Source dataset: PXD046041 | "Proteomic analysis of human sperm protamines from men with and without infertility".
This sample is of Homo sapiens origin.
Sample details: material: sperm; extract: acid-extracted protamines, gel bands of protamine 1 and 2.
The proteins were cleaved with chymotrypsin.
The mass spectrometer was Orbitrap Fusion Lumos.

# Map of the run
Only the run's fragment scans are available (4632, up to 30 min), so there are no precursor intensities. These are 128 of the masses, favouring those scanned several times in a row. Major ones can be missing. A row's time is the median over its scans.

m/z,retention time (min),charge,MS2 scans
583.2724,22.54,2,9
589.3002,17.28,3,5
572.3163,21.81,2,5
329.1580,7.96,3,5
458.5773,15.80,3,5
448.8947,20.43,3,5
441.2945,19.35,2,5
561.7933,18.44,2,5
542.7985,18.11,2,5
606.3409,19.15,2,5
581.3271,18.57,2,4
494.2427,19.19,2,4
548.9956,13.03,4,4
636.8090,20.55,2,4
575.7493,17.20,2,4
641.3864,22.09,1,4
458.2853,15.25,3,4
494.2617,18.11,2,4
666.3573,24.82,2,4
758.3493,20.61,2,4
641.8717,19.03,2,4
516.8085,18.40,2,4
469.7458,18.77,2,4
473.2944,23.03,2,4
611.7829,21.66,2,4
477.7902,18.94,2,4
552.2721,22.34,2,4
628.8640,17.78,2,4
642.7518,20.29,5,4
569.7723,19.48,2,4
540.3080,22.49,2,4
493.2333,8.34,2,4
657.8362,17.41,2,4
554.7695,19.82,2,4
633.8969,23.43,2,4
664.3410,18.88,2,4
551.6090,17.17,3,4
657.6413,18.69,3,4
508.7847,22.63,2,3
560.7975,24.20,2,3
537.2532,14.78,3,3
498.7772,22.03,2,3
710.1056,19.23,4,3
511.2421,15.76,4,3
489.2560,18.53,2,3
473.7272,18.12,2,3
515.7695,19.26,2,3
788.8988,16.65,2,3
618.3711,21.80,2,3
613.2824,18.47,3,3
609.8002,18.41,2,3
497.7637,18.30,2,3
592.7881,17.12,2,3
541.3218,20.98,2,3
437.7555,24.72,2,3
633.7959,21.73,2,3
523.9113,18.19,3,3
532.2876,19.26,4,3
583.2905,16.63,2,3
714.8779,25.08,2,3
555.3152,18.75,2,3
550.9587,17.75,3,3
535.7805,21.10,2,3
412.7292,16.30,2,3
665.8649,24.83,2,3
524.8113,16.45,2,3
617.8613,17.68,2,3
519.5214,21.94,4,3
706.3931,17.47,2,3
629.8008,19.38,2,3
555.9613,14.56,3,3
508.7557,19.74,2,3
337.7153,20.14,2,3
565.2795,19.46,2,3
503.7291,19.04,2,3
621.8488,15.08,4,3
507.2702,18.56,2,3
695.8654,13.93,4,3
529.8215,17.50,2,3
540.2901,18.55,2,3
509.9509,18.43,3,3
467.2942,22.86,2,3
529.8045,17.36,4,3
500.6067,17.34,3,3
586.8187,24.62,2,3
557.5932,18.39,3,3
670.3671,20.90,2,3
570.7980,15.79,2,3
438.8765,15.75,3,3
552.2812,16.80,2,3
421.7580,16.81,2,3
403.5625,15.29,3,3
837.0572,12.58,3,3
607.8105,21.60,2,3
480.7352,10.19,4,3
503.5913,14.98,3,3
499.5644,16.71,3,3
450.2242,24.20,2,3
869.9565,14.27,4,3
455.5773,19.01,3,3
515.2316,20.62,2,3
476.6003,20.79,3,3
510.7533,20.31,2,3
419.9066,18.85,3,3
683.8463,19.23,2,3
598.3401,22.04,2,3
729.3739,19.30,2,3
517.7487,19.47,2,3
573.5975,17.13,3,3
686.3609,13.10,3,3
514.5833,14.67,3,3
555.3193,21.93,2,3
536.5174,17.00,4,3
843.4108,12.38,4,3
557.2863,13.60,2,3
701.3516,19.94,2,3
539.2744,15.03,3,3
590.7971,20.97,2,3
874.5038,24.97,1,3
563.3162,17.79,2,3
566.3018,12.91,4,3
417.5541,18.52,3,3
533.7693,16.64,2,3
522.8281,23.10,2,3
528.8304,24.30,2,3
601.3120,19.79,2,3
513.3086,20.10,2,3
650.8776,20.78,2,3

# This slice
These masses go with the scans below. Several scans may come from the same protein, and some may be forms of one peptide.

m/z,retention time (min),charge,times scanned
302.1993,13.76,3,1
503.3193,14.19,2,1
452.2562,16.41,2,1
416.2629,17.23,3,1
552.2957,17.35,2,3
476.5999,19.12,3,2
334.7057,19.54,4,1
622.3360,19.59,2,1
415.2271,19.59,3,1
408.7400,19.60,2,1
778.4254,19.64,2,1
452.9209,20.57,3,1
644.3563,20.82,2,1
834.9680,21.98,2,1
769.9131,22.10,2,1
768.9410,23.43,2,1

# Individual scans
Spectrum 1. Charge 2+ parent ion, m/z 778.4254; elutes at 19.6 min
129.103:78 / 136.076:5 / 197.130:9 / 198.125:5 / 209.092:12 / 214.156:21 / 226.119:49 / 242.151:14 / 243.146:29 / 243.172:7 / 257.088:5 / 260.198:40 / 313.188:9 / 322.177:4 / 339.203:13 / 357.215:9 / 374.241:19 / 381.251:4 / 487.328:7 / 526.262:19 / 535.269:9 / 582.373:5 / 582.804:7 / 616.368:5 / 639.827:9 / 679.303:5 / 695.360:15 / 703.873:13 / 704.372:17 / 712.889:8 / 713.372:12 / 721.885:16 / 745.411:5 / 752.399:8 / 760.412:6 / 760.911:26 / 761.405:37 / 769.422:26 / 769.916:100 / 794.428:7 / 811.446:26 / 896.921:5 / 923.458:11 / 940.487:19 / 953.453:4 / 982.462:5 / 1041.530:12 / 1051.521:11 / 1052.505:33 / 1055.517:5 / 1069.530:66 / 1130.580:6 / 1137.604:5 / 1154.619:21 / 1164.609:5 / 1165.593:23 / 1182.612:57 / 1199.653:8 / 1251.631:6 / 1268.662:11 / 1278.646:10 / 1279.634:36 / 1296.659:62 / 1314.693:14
Ions assigned: a2 (214.156), b2 (242.151), internal-NK (243.146), y2-NH3 (243.172), y2 (260.198), b3 (313.188), y3-NH3 (357.215), y3 (374.241), y4 (487.328), b9-H2O++ (526.262), b9++ (535.269), b5 (582.373), b10-H2O++ (582.804), y5 (616.368), b11-H2O++ (639.827), b12-H2O++ (703.873), b12-NH3++ (704.372), y6 (745.411), precursor-H2O++ (769.422), precursor-NH3++ (769.916), b7 (811.446), b8-NH3 (923.458), b8 (940.487), a9 (1041.530), b9-H2O (1051.521), b9-NH3 (1052.505), b9 (1069.530), y9 (1130.580), a10 (1154.619), b10-H2O (1164.609), b10-NH3 (1165.593), b10 (1182.612), a11 (1268.662), b11-H2O (1278.646), b11-NH3 (1279.634), b11 (1296.659), y11 (1314.693)
Rank 1: QLAIRNDEELNKL (confidence 99%)
From: Histone H2A type 1-A (H2AC1, Q96QV6) (or a close relative)

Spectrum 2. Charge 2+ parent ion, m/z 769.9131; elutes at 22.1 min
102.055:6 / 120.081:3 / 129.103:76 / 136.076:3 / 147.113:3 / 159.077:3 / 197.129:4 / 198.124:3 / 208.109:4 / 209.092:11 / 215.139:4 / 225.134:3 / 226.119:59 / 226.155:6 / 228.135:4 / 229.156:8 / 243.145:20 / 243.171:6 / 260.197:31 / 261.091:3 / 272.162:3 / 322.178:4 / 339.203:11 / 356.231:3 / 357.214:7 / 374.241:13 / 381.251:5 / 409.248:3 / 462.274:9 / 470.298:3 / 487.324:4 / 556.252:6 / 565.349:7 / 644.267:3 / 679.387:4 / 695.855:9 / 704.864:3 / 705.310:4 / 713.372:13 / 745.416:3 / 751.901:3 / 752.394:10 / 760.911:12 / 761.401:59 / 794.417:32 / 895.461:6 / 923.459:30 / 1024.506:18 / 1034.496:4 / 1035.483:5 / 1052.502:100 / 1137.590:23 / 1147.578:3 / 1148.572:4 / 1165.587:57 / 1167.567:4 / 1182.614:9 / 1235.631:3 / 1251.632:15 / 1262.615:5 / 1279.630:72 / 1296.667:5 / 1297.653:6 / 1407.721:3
Against scan 1, this peptide measures about 17.02 Da lighter. The peaks in common include that scan's y2, y3, y4 and y6. Shifted by that mass: scan 1's b5 to 565.349, b7 to 794.417, b8 to 923.459, b9 to 1052.502, b10 to 1165.587.
Ions assigned: immonium E (102.055), a2 (197.129), internal-LN (228.135), internal-NK (243.145), y2-NH3 (243.171), y2 (260.197), y3-H2O (356.231), y3-NH3 (357.214), y3 (374.241), a4 (381.251), b4 (409.248), y4-NH3 (470.298), y4 (487.324), b5 (565.349), b6 (679.387), b12-NH3++ (695.855), y6 (745.416), precursor-H2O++ (760.911), precursor-NH3++ (761.401), b7 (794.417), a8 (895.461), b8 (923.459), a9 (1024.506), b9-H2O (1034.496), b9-NH3 (1035.483), b9 (1052.502), a10 (1137.590), b10-H2O (1147.578), b10-H2O 13C (1148.572), b10 (1165.587), a11 (1251.632), b11 (1279.630), b12 (1407.721)
Rank 1: [Gln->pyro-Glu]-QLAIRNDEELNKL (confidence 99%)
From: Histone H2A type 1-A (H2AC1, Q96QV6) (or a close relative)

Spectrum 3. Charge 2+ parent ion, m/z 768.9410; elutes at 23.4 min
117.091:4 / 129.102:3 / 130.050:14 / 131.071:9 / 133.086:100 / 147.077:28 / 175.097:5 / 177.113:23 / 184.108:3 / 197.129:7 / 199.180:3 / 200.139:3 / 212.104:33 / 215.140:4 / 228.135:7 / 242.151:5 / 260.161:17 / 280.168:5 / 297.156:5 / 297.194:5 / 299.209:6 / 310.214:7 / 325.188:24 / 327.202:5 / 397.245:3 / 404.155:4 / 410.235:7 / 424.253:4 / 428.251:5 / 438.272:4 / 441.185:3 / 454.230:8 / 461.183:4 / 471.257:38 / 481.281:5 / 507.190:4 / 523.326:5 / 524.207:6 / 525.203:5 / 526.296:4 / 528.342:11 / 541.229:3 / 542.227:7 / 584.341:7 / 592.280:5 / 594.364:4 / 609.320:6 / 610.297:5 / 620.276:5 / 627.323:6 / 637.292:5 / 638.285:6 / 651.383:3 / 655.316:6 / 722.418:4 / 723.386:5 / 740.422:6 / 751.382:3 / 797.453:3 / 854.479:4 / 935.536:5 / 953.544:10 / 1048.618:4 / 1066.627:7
Ions assigned: y1-NH3 (130.050), y1 (147.077), a3 (200.139), b3 (228.135), y2-H2O (242.151), y2 (260.161), a4 (299.209), internal-VLP (310.214), internal-LPN (325.188), b4 (327.202), internal-VLPN (424.253), b5 (428.251), internal-LPNI (438.272), y4-NH3 (454.230), y4 (471.257), b6-H2O (523.326), y5 (584.341), b7-H2O (594.364), b8-H2O (722.418), b9 (797.453), b10 (854.479), b11-H2O (935.536), b11 (953.544), b12-H2O (1048.618), b12 (1066.627)
Rank 1: LGGVTIAQGGVLPNIQ (confidence 98%)
From: Histone H2A type 1-A (H2AC1, Q96QV6) (or a close relative)

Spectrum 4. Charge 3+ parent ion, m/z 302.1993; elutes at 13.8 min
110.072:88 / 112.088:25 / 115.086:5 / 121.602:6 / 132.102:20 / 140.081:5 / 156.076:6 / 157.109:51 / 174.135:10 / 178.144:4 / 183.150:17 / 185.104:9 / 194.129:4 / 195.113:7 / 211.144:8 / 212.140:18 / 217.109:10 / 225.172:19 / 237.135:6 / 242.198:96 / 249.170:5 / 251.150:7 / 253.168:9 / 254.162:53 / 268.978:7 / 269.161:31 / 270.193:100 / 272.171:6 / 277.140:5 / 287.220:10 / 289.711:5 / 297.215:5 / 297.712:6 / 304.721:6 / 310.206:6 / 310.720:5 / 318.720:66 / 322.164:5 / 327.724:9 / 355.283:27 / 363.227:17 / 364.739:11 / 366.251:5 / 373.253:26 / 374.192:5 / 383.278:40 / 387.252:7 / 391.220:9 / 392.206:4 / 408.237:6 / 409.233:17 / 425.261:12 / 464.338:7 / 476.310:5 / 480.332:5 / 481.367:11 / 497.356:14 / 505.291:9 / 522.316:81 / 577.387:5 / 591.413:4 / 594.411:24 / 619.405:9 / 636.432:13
Ions assigned: immonium H (110.072), immonium R-NH3 (112.088), y1 (132.102), internal-IP-CO (183.150), internal-IP (211.144), a2 (242.198), y2-H2O (251.150), b2-NH3 (253.168), internal-PR (254.162), y2 (269.161), b2 (270.193), b5-NH3++ (310.206), b5++ (318.720), a3 (355.283), b3-NH3 (366.251), b3 (383.278), b6++ (387.252), internal-PRH (391.220), y3-NH3 (408.237), y3 (425.261), b4 (480.332), y4-NH3 (505.291), y4 (522.316), b5-NH3 (619.405), b5 (636.432)
Rank 1: RIIPRHL (confidence 99%)
From: Histone H2A type 1-A (H2AC1, Q96QV6) (or a close relative)

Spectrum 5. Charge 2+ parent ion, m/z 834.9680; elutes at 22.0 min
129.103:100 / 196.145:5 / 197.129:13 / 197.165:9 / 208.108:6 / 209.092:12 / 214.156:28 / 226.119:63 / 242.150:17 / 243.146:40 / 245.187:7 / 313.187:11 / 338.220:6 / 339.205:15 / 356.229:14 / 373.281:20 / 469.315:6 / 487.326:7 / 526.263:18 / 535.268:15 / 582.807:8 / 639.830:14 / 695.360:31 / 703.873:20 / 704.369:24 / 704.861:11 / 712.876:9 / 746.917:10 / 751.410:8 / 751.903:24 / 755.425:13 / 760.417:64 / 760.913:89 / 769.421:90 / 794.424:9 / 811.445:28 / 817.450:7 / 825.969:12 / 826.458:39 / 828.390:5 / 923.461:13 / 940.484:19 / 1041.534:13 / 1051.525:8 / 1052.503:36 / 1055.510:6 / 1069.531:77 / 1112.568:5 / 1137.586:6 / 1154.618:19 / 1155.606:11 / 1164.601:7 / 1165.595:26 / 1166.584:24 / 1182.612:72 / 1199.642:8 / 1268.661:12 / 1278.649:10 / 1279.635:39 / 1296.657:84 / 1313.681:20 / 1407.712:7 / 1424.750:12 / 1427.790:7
Against scan 1, this peptide measures about 113.09 Da heavier. The peaks in common include that scan's b2, b3, b7, b8, b9, b9++, b10 and b11. Moved by the same mass: that scan's y2 to 373.281 (y3 here), y3 to 487.326 (y4 here), y11 to 1427.790 (y12 here).
Ions assigned: a2 (214.156), b2 (242.150), internal-NK (243.146), y2 (245.187), b3 (313.187), internal-LNK (356.229), y3 (373.281), y4-H2O (469.315), y4 (487.326), b9-H2O++ (526.263), b9++ (535.268), b10-H2O++ (582.807), b11-H2O++ (639.830), b12-H2O++ (703.873), b12-NH3++ (704.369), b12++ (712.876), b13-H2O++ (760.417), b13-NH3++ (760.913), b13++ (769.421), b7-NH3 (794.424), b7 (811.445), precursor-H2O++ (825.969), precursor-NH3++ (826.458), b8-NH3 (923.461), b8 (940.484), a9 (1041.534), b9-H2O (1051.525), b9-NH3 (1052.503), b9 (1069.531), a10 (1154.618), b10-H2O (1164.601), b10-NH3 (1165.595), b10 (1182.612), a11 (1268.661), b11-H2O (1278.649), b11-NH3 (1279.635), b11 (1296.657), b12-NH3 (1407.712), b12 (1424.750), y12 (1427.790)
Rank 1: QLAIRNDEELNKLL (confidence 99%)
From: Histone H2A type 1-A (H2AC1, Q96QV6) (or a close relative)

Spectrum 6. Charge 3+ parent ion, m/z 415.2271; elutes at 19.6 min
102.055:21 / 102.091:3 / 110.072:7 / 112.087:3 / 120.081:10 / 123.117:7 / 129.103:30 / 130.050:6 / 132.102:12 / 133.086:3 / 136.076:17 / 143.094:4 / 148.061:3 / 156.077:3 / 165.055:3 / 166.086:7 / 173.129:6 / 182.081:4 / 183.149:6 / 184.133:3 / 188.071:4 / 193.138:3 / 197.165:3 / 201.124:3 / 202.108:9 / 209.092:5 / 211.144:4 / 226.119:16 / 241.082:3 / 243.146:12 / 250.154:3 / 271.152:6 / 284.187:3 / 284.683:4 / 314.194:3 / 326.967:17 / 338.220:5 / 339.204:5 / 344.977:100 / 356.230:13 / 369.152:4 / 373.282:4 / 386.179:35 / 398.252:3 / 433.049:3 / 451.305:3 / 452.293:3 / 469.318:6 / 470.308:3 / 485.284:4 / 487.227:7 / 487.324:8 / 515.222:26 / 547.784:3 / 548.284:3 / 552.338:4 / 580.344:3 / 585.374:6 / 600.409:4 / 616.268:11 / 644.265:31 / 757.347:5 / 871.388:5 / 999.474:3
Against scan 5, the neutral mass is about 425.26 Da lighter. Shared peaks include that scan's y3 and y4. Moved by the same mass: scan 5's b7 to 386.179 (b3 here), b8 to 515.222 (b4 here), b9 to 644.265 (b5 here), b10 to 757.347 (b6 here), b11 to 871.388 (b7 here).
Ions assigned: immonium E (102.055), immonium R-NH3 (112.087), y1 (132.102), b2 (271.152), internal-LNK (356.230), b3-NH3 (369.152), y3 (373.282), b3 (386.179), a4 (487.227), y4 (487.324), b4 (515.222), b9-H2O++ (547.784), b9-H2O++ 13C (548.284), y5 (600.409), a5 (616.268), b5 (644.265), b6 (757.347), b7 (871.388)
Rank 1: RNDEELNKLL (confidence 99%)
From: Histone H2A type 1-A (H2AC1, Q96QV6) (or a close relative)

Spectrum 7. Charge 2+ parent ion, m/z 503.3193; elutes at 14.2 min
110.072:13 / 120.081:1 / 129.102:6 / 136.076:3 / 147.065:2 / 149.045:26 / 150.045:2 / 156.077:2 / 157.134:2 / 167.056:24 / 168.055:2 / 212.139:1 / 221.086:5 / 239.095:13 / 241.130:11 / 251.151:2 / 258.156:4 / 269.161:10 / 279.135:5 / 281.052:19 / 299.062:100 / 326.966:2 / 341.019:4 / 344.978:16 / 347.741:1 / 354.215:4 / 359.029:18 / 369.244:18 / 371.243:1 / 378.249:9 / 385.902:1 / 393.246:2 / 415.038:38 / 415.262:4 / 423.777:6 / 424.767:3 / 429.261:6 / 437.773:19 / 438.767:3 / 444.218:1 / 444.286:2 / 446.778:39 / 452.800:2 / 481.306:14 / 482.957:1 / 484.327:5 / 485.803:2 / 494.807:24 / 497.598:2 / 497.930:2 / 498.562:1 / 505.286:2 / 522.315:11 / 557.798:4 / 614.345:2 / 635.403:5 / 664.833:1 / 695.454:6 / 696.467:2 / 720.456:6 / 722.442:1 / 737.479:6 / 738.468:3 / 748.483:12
Against scan 4, this peptide measures about 101.05 Da heavier. Shared peaks include scan 4's y2 and y4. Shifted by that mass, divided by the ion's charge: scan 4's b2 to 371.243 (b3 here), b3 to 484.327 (b4 here), b5 to 737.479 (b6 here), b5++ to 369.244 (b6++ here), b6++ to 437.773 (b7++ here).
Ions assigned: immonium H (110.072), b2-NH3 (241.130), y2-H2O (251.151), b2 (258.156), y2 (269.161), b3-NH3 (354.215), b6++ (369.244), b3 (371.243), b7-NH3++ (429.261), b7++ (437.773), y7-NH3++ (444.286), y7++ (452.800), b4 (484.327), precursor-NH3++ (494.807), y4-NH3 (505.286), y4 (522.315), y5 (635.403), b6-NH3 (720.456), b6 (737.479), y6 (748.483)
Rank 1: TRIIPRHL (confidence 99%)
From: Histone H2A type 1-A (H2AC1, Q96QV6) (or a close relative)

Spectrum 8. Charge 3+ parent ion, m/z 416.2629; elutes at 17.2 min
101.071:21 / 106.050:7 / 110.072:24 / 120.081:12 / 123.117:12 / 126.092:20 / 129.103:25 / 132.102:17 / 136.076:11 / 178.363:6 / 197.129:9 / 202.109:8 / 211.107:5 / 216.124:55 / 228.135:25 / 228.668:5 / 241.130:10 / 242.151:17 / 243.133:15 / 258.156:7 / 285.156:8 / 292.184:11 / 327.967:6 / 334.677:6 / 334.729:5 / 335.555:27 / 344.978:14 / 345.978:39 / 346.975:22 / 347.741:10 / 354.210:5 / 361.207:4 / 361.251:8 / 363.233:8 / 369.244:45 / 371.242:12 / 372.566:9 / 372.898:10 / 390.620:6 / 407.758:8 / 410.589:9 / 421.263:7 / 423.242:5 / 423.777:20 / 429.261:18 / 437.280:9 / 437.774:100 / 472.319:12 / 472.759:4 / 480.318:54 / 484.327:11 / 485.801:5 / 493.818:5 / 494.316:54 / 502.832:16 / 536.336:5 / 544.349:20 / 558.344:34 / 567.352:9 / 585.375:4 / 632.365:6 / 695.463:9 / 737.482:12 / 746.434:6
Against scan 7, the neutral mass is about 241.14 Da heavier. The peaks in common include that scan's b2, b3, b4, b6, b6++ and b7++.
Ions assigned: immonium Q (101.071), immonium H (110.072), y1 (132.102), b2-NH3 (241.130), y2-H2O (242.151), y2-NH3 (243.133), b2 (258.156), b6++ (369.244), b3 (371.242), precursor-NH3+++ (410.589), b7-NH3++ (429.261), b7++ (437.774), b4 (484.327), b8-NH3++ (485.801), b8++ (494.316), b9++ (558.344), internal-PRHLQ (632.365), b6 (737.482), y6-NH3 (746.434)
Rank 1: TRIIPRHLQL (confidence 99%)
From: Histone H2A type 1-A (H2AC1, Q96QV6) (or a close relative)

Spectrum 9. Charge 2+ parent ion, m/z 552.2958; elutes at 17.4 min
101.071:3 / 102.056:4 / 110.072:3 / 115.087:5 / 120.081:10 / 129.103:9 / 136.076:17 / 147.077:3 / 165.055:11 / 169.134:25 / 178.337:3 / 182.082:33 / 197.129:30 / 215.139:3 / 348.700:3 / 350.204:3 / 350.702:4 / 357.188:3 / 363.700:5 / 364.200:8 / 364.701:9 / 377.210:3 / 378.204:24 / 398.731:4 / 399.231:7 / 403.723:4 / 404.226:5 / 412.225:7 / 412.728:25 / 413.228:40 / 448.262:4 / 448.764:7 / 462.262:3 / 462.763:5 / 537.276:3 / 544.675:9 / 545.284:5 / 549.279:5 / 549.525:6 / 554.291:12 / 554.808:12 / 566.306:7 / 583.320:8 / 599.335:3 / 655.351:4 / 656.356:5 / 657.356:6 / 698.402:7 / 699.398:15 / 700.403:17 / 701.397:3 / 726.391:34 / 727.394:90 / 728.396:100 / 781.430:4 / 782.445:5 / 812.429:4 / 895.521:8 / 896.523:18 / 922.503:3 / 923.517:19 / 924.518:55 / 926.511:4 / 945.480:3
Ions assigned: immonium E (102.056), immonium Y (136.076), y1 (182.082), b3 (357.188), b8++ (363.700), y3 (378.204), b9++ (412.225), b7 (655.351), b8 (726.391), b10 (922.503)
Rank 1: AERIGAGAPVY (confidence 99%)
From: Histone H2A type 1-A (H2AC1, Q96QV6)

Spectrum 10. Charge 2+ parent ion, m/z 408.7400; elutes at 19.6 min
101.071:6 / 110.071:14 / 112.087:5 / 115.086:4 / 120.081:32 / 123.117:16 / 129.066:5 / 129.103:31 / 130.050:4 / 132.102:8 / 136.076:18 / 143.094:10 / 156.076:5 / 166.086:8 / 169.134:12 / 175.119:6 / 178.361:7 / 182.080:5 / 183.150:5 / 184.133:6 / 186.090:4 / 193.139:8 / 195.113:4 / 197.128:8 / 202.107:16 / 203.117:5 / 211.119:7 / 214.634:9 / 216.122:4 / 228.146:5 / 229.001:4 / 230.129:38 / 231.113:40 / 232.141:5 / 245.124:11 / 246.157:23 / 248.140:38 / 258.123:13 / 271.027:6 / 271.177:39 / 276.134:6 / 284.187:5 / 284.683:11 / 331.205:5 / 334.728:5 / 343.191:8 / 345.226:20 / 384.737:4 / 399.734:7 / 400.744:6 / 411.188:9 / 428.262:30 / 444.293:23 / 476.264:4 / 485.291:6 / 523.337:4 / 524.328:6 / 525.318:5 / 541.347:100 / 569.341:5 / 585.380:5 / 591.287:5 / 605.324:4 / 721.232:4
Ions assigned: a1 (101.071), immonium R-NH3 (112.087), immonium F (120.081), y1 (132.102), a2 (248.140), b2-H2O (258.123), y5++ (271.177), b2 (276.134), b6++ (343.191), y3 (345.226), precursor-H2O++ (399.734), y4 (444.293), y5 (541.347)
Rank 1: QFPVGRI (confidence 95%)
From: Histone H2A type 1-A (H2AC1, Q96QV6) (or a close relative)

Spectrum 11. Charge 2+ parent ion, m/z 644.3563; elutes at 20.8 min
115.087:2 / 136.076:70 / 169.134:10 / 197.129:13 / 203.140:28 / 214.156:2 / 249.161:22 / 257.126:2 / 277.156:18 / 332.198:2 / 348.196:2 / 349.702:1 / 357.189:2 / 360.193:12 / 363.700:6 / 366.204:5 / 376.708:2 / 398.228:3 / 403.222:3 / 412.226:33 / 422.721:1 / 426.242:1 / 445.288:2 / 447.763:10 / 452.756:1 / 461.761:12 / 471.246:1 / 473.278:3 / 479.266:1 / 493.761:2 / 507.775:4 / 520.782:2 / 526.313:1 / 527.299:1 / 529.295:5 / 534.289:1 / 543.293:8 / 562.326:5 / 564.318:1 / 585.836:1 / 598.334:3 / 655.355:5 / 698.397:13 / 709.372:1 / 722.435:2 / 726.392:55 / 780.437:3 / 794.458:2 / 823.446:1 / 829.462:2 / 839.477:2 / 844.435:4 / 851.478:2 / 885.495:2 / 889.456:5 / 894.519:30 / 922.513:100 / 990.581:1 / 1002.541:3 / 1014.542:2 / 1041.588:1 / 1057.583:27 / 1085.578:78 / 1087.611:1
Compared with scan 9, the neutral mass is about 184.12 Da heavier. Shared peaks include scan 9's b3, b7, b8, b8++, b9++ and b10. Moved by the same mass: that scan's y1 to 366.204 (y3 here), y3 to 562.326 (y5 here).
Ions assigned: immonium Y (136.076), internal-PV-CO (169.134), internal-PV (197.129), y2 (203.140), internal-YL-CO (249.161), internal-GAGA (257.126), internal-YL (277.156), y3-H2O (348.196), b3 (357.189), internal-PVY (360.193), b8++ (363.700), y3 (366.204), b9-H2O++ (403.222), b9++ (412.226), b10-H2O++ (452.756), b10++ (461.761), internal-PVYL (473.278), b5 (527.299), b11-H2O++ (534.289), b11++ (543.293), y5 (562.326), b6 (598.334), b7 (655.355), a8 (698.397), b8-NH3 (709.372), b8 (726.392), b9 (823.446), a10 (894.519), b10 (922.513), a11 (1057.583), b11 (1085.578)
Rank 1: AERIGAGAPVYLA (confidence 99%)
From: Histone H2A type 1-A (H2AC1, Q96QV6)

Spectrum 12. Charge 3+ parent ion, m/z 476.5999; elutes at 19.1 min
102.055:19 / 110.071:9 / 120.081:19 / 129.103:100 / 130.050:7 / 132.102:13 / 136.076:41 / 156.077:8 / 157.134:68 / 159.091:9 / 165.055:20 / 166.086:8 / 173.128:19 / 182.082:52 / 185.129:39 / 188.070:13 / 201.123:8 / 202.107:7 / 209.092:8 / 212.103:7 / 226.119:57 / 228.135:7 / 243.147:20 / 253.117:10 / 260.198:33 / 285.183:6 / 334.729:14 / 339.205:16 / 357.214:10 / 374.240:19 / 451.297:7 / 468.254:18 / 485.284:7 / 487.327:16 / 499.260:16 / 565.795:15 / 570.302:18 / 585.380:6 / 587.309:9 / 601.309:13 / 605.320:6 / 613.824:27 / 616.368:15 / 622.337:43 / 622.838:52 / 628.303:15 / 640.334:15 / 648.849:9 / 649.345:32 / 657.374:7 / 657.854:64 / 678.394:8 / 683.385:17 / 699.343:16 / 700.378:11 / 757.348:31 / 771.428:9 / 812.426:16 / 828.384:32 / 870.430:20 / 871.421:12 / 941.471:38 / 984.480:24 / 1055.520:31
Compared with scan 1, the neutral mass is about 128.06 Da lighter. The peaks in common include that scan's y2, y3, y4 and y5. Moved by the same mass: that scan's b3 to 185.129 (b2 here), b7 to 683.385 (b6 here), b8 to 812.426 (b7 here), b9 to 941.471 (b8 here).
Ions assigned: immonium E (102.055), y1 (132.102), a2 (157.134), b2 (185.129), y2 (260.198), y3-NH3 (357.214), y3 (374.240), y4 (487.327), internal-IRND (499.260), y9++ (565.795), y10-NH3++ (613.824), y5 (616.368), y10++ (622.337), y10++ 13C (622.838), b11-NH3++ (640.334), b11++ (648.849), y11-NH3++ (649.345), y11++ (657.854), b6 (683.385), b7 (812.426), b8 (941.471)
Rank 1: LAIRNDEELNKL (confidence 99%)
From: Histone H2A type 1-A (H2AC1, Q96QV6) (or a close relative)

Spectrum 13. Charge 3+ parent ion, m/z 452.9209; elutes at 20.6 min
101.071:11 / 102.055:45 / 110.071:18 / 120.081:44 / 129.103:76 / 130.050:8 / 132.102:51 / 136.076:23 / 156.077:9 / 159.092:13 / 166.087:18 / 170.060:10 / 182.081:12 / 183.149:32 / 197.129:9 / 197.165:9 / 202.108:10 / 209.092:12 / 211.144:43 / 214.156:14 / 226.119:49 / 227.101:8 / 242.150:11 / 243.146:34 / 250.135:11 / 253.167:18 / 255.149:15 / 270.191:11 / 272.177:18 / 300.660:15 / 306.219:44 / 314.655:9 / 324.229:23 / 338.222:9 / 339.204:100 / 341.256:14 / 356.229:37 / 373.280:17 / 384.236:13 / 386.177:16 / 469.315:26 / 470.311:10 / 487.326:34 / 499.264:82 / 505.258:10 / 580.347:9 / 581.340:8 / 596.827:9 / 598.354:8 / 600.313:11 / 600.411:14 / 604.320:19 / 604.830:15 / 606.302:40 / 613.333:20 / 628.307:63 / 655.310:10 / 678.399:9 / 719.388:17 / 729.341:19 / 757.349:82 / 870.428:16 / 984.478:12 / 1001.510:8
Compared with scan 6, the neutral mass is about 113.08 Da heavier. The peaks in common include scan 6's y1, y3, y4 and y5. Shifted by that mass: scan 6's b2 to 384.236 (b3 here), b3 to 499.264 (b4 here), b4 to 628.307 (b5 here), b5 to 757.349 (b6 here), b6 to 870.428 (b7 here).
Ions assigned: immonium E (102.055), y1 (132.102), b4++ (250.135), b2-NH3 (253.167), b2 (270.191), b5++ (314.655), internal-LNK (356.229), y3 (373.280), b3 (384.236), internal-RND (386.177), y4-H2O (469.315), y4 (487.326), b4 (499.264), a5 (600.313), y5 (600.411), b10-H2O++ (604.320), b10++ (613.333), b5 (628.307), b6 (757.349), b7 (870.428), b8 (984.478)
Rank 1: IRNDEELNKLL (confidence 99%)
From: Histone H2A type 1-A (H2AC1, Q96QV6) (or a close relative)

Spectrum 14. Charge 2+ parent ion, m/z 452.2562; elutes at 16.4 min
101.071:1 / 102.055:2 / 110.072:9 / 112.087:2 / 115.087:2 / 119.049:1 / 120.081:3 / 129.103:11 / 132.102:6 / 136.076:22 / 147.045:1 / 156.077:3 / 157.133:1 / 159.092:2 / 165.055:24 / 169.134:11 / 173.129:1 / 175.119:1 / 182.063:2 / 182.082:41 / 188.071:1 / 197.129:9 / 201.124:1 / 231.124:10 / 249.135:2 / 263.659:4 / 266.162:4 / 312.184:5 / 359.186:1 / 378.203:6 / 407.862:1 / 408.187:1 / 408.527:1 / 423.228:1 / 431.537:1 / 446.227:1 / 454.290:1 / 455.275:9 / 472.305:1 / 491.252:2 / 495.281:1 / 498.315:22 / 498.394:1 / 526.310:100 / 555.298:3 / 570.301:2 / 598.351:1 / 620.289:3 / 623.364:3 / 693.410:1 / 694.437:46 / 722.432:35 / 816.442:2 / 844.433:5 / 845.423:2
Relative to scan 9, this peptide measures about 200.08 Da lighter. Recurring here: scan 9's y1 and y3. Moved by the same mass, divided by the ion's charge: scan 9's b7 to 455.275 (b5 here), b8 to 526.310 (b6 here), b8++ to 263.659 (b6++ here), b9++ to 312.184 (b7++ here), b10 to 722.432 (b8 here).
Ions assigned: immonium R-NH3 (112.087), immonium Y (136.076), internal-PV-CO (169.134), y1 (182.082), internal-PV (197.129), b6++ (263.659), b7++ (312.184), y3 (378.203), b5 (455.275), a6 (498.315), b6 (526.310), b7 (623.364), a8 (694.437), b8 (722.432)
Rank 1: RIGAGAPVY (confidence 98%)
From: Histone H2A type 1-A (H2AC1, Q96QV6)

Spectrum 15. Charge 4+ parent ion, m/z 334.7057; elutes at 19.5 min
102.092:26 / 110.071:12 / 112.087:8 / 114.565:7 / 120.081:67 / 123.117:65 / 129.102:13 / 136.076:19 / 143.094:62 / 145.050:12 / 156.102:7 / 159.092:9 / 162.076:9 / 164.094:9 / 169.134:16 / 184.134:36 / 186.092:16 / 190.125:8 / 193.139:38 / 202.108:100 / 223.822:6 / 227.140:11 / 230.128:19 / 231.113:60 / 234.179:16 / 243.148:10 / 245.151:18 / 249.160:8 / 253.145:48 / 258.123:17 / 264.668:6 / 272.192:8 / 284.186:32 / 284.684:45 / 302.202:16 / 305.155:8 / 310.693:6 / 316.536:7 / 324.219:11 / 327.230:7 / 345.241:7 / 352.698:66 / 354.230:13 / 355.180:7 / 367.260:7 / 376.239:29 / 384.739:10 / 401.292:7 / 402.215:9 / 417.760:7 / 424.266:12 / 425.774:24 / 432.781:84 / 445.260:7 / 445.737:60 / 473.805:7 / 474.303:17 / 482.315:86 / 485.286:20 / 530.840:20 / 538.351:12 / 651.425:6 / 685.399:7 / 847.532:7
Ions assigned: immonium H (110.071), immonium R-NH3 (112.087), immonium F (120.081), b2-H2O (258.123), y9+++ (354.230), b3-H2O (355.180), y3 (401.292), y7-NH3++ (424.266), y7++ (432.781), y8-NH3++ (473.805), y8++ (482.315), y9++ (530.840), y4 (538.351), y5 (651.425), y7-NH3 (847.532)
Rank 1: QFPVGRIHRLL (confidence 98%)
From: Histone H2A type 1-A (H2AC1, Q96QV6)

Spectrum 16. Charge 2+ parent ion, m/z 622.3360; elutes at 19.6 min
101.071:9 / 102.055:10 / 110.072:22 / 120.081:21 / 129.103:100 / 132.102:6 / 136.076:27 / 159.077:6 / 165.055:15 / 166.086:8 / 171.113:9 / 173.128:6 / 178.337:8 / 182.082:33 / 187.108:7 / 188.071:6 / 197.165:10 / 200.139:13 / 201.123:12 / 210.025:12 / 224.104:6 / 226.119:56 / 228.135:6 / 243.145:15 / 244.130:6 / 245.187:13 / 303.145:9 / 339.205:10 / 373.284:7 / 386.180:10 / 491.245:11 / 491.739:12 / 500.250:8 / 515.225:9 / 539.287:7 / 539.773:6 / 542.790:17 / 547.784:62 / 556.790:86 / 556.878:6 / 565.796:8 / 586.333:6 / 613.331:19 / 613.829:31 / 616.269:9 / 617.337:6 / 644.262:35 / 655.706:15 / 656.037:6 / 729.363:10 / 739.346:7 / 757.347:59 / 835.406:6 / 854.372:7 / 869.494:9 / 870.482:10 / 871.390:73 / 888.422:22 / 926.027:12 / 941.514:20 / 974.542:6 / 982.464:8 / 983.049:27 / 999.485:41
The same neutral mass as scan 6, in a different charge state and at about the same time. Shared peaks include that scan's b3, b4, b5, b6, b7, y1 and y3.
Ions assigned: immonium E (102.055), y1 (132.102), internal-LN-CO (200.139), internal-LN (228.135), internal-NK (243.145), y2 (245.187), y3 (373.284), b3 (386.180), b8-H2O++ (491.245), b8-NH3++ (491.739), b8++ (500.250), b4 (515.225), b9-H2O++ (547.784), b9++ (556.790), precursor-H2O++ (613.331), precursor-NH3++ (613.829), a5 (616.269), b5 (644.262), b6-H2O (739.346), b6 (757.347), b7-NH3 (854.372), b7 (871.390), b8-NH3 (982.464), b8 (999.485)
Rank 1: RNDEELNKLL (confidence 99%)
From: Histone H2A type 1-A (H2AC1, Q96QV6) (or a close relative)

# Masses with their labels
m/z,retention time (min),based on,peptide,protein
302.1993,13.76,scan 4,RIIPRHL,H2AC1 (or a close relative)
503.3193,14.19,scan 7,TRIIPRHL,H2AC1 (or a close relative)
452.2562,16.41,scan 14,RIGAGAPVY,H2AC1
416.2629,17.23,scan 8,TRIIPRHLQL,H2AC1 (or a close relative)
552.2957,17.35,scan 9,AERIGAGAPVY,H2AC1
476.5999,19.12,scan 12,LAIRNDEELNKL,H2AC1 (or a close relative)
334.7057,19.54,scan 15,QFPVGRIHRLL,H2AC1
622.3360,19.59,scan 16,RNDEELNKLL,H2AC1 (or a close relative)
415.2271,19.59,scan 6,RNDEELNKLL,H2AC1 (or a close relative)
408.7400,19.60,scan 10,QFPVGRI,H2AC1 (or a close relative)
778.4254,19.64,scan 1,QLAIRNDEELNKL,H2AC1 (or a close relative)
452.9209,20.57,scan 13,IRNDEELNKLL,H2AC1 (or a close relative)
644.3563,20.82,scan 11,AERIGAGAPVYLA,H2AC1
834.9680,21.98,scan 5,QLAIRNDEELNKLL,H2AC1 (or a close relative)
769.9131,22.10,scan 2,[Gln->pyro-Glu]-QLAIRNDEELNKL,H2AC1 (or a close relative)
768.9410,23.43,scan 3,LGGVTIAQGGVLPNIQ,H2AC1 (or a close relative)

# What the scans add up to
- Scans 1, 2, 3, 4, 5, 6, 7, 8, 9, 10, 11, 12, 13, 14, 15 and 16: 14 peptides of Histone H2A type 1-A (H2AC1, Q96QV6). These scans cover residues 25-35, 41-53 and 77-113 of its 131 residues. 10 of the peptides could also come from a close relative.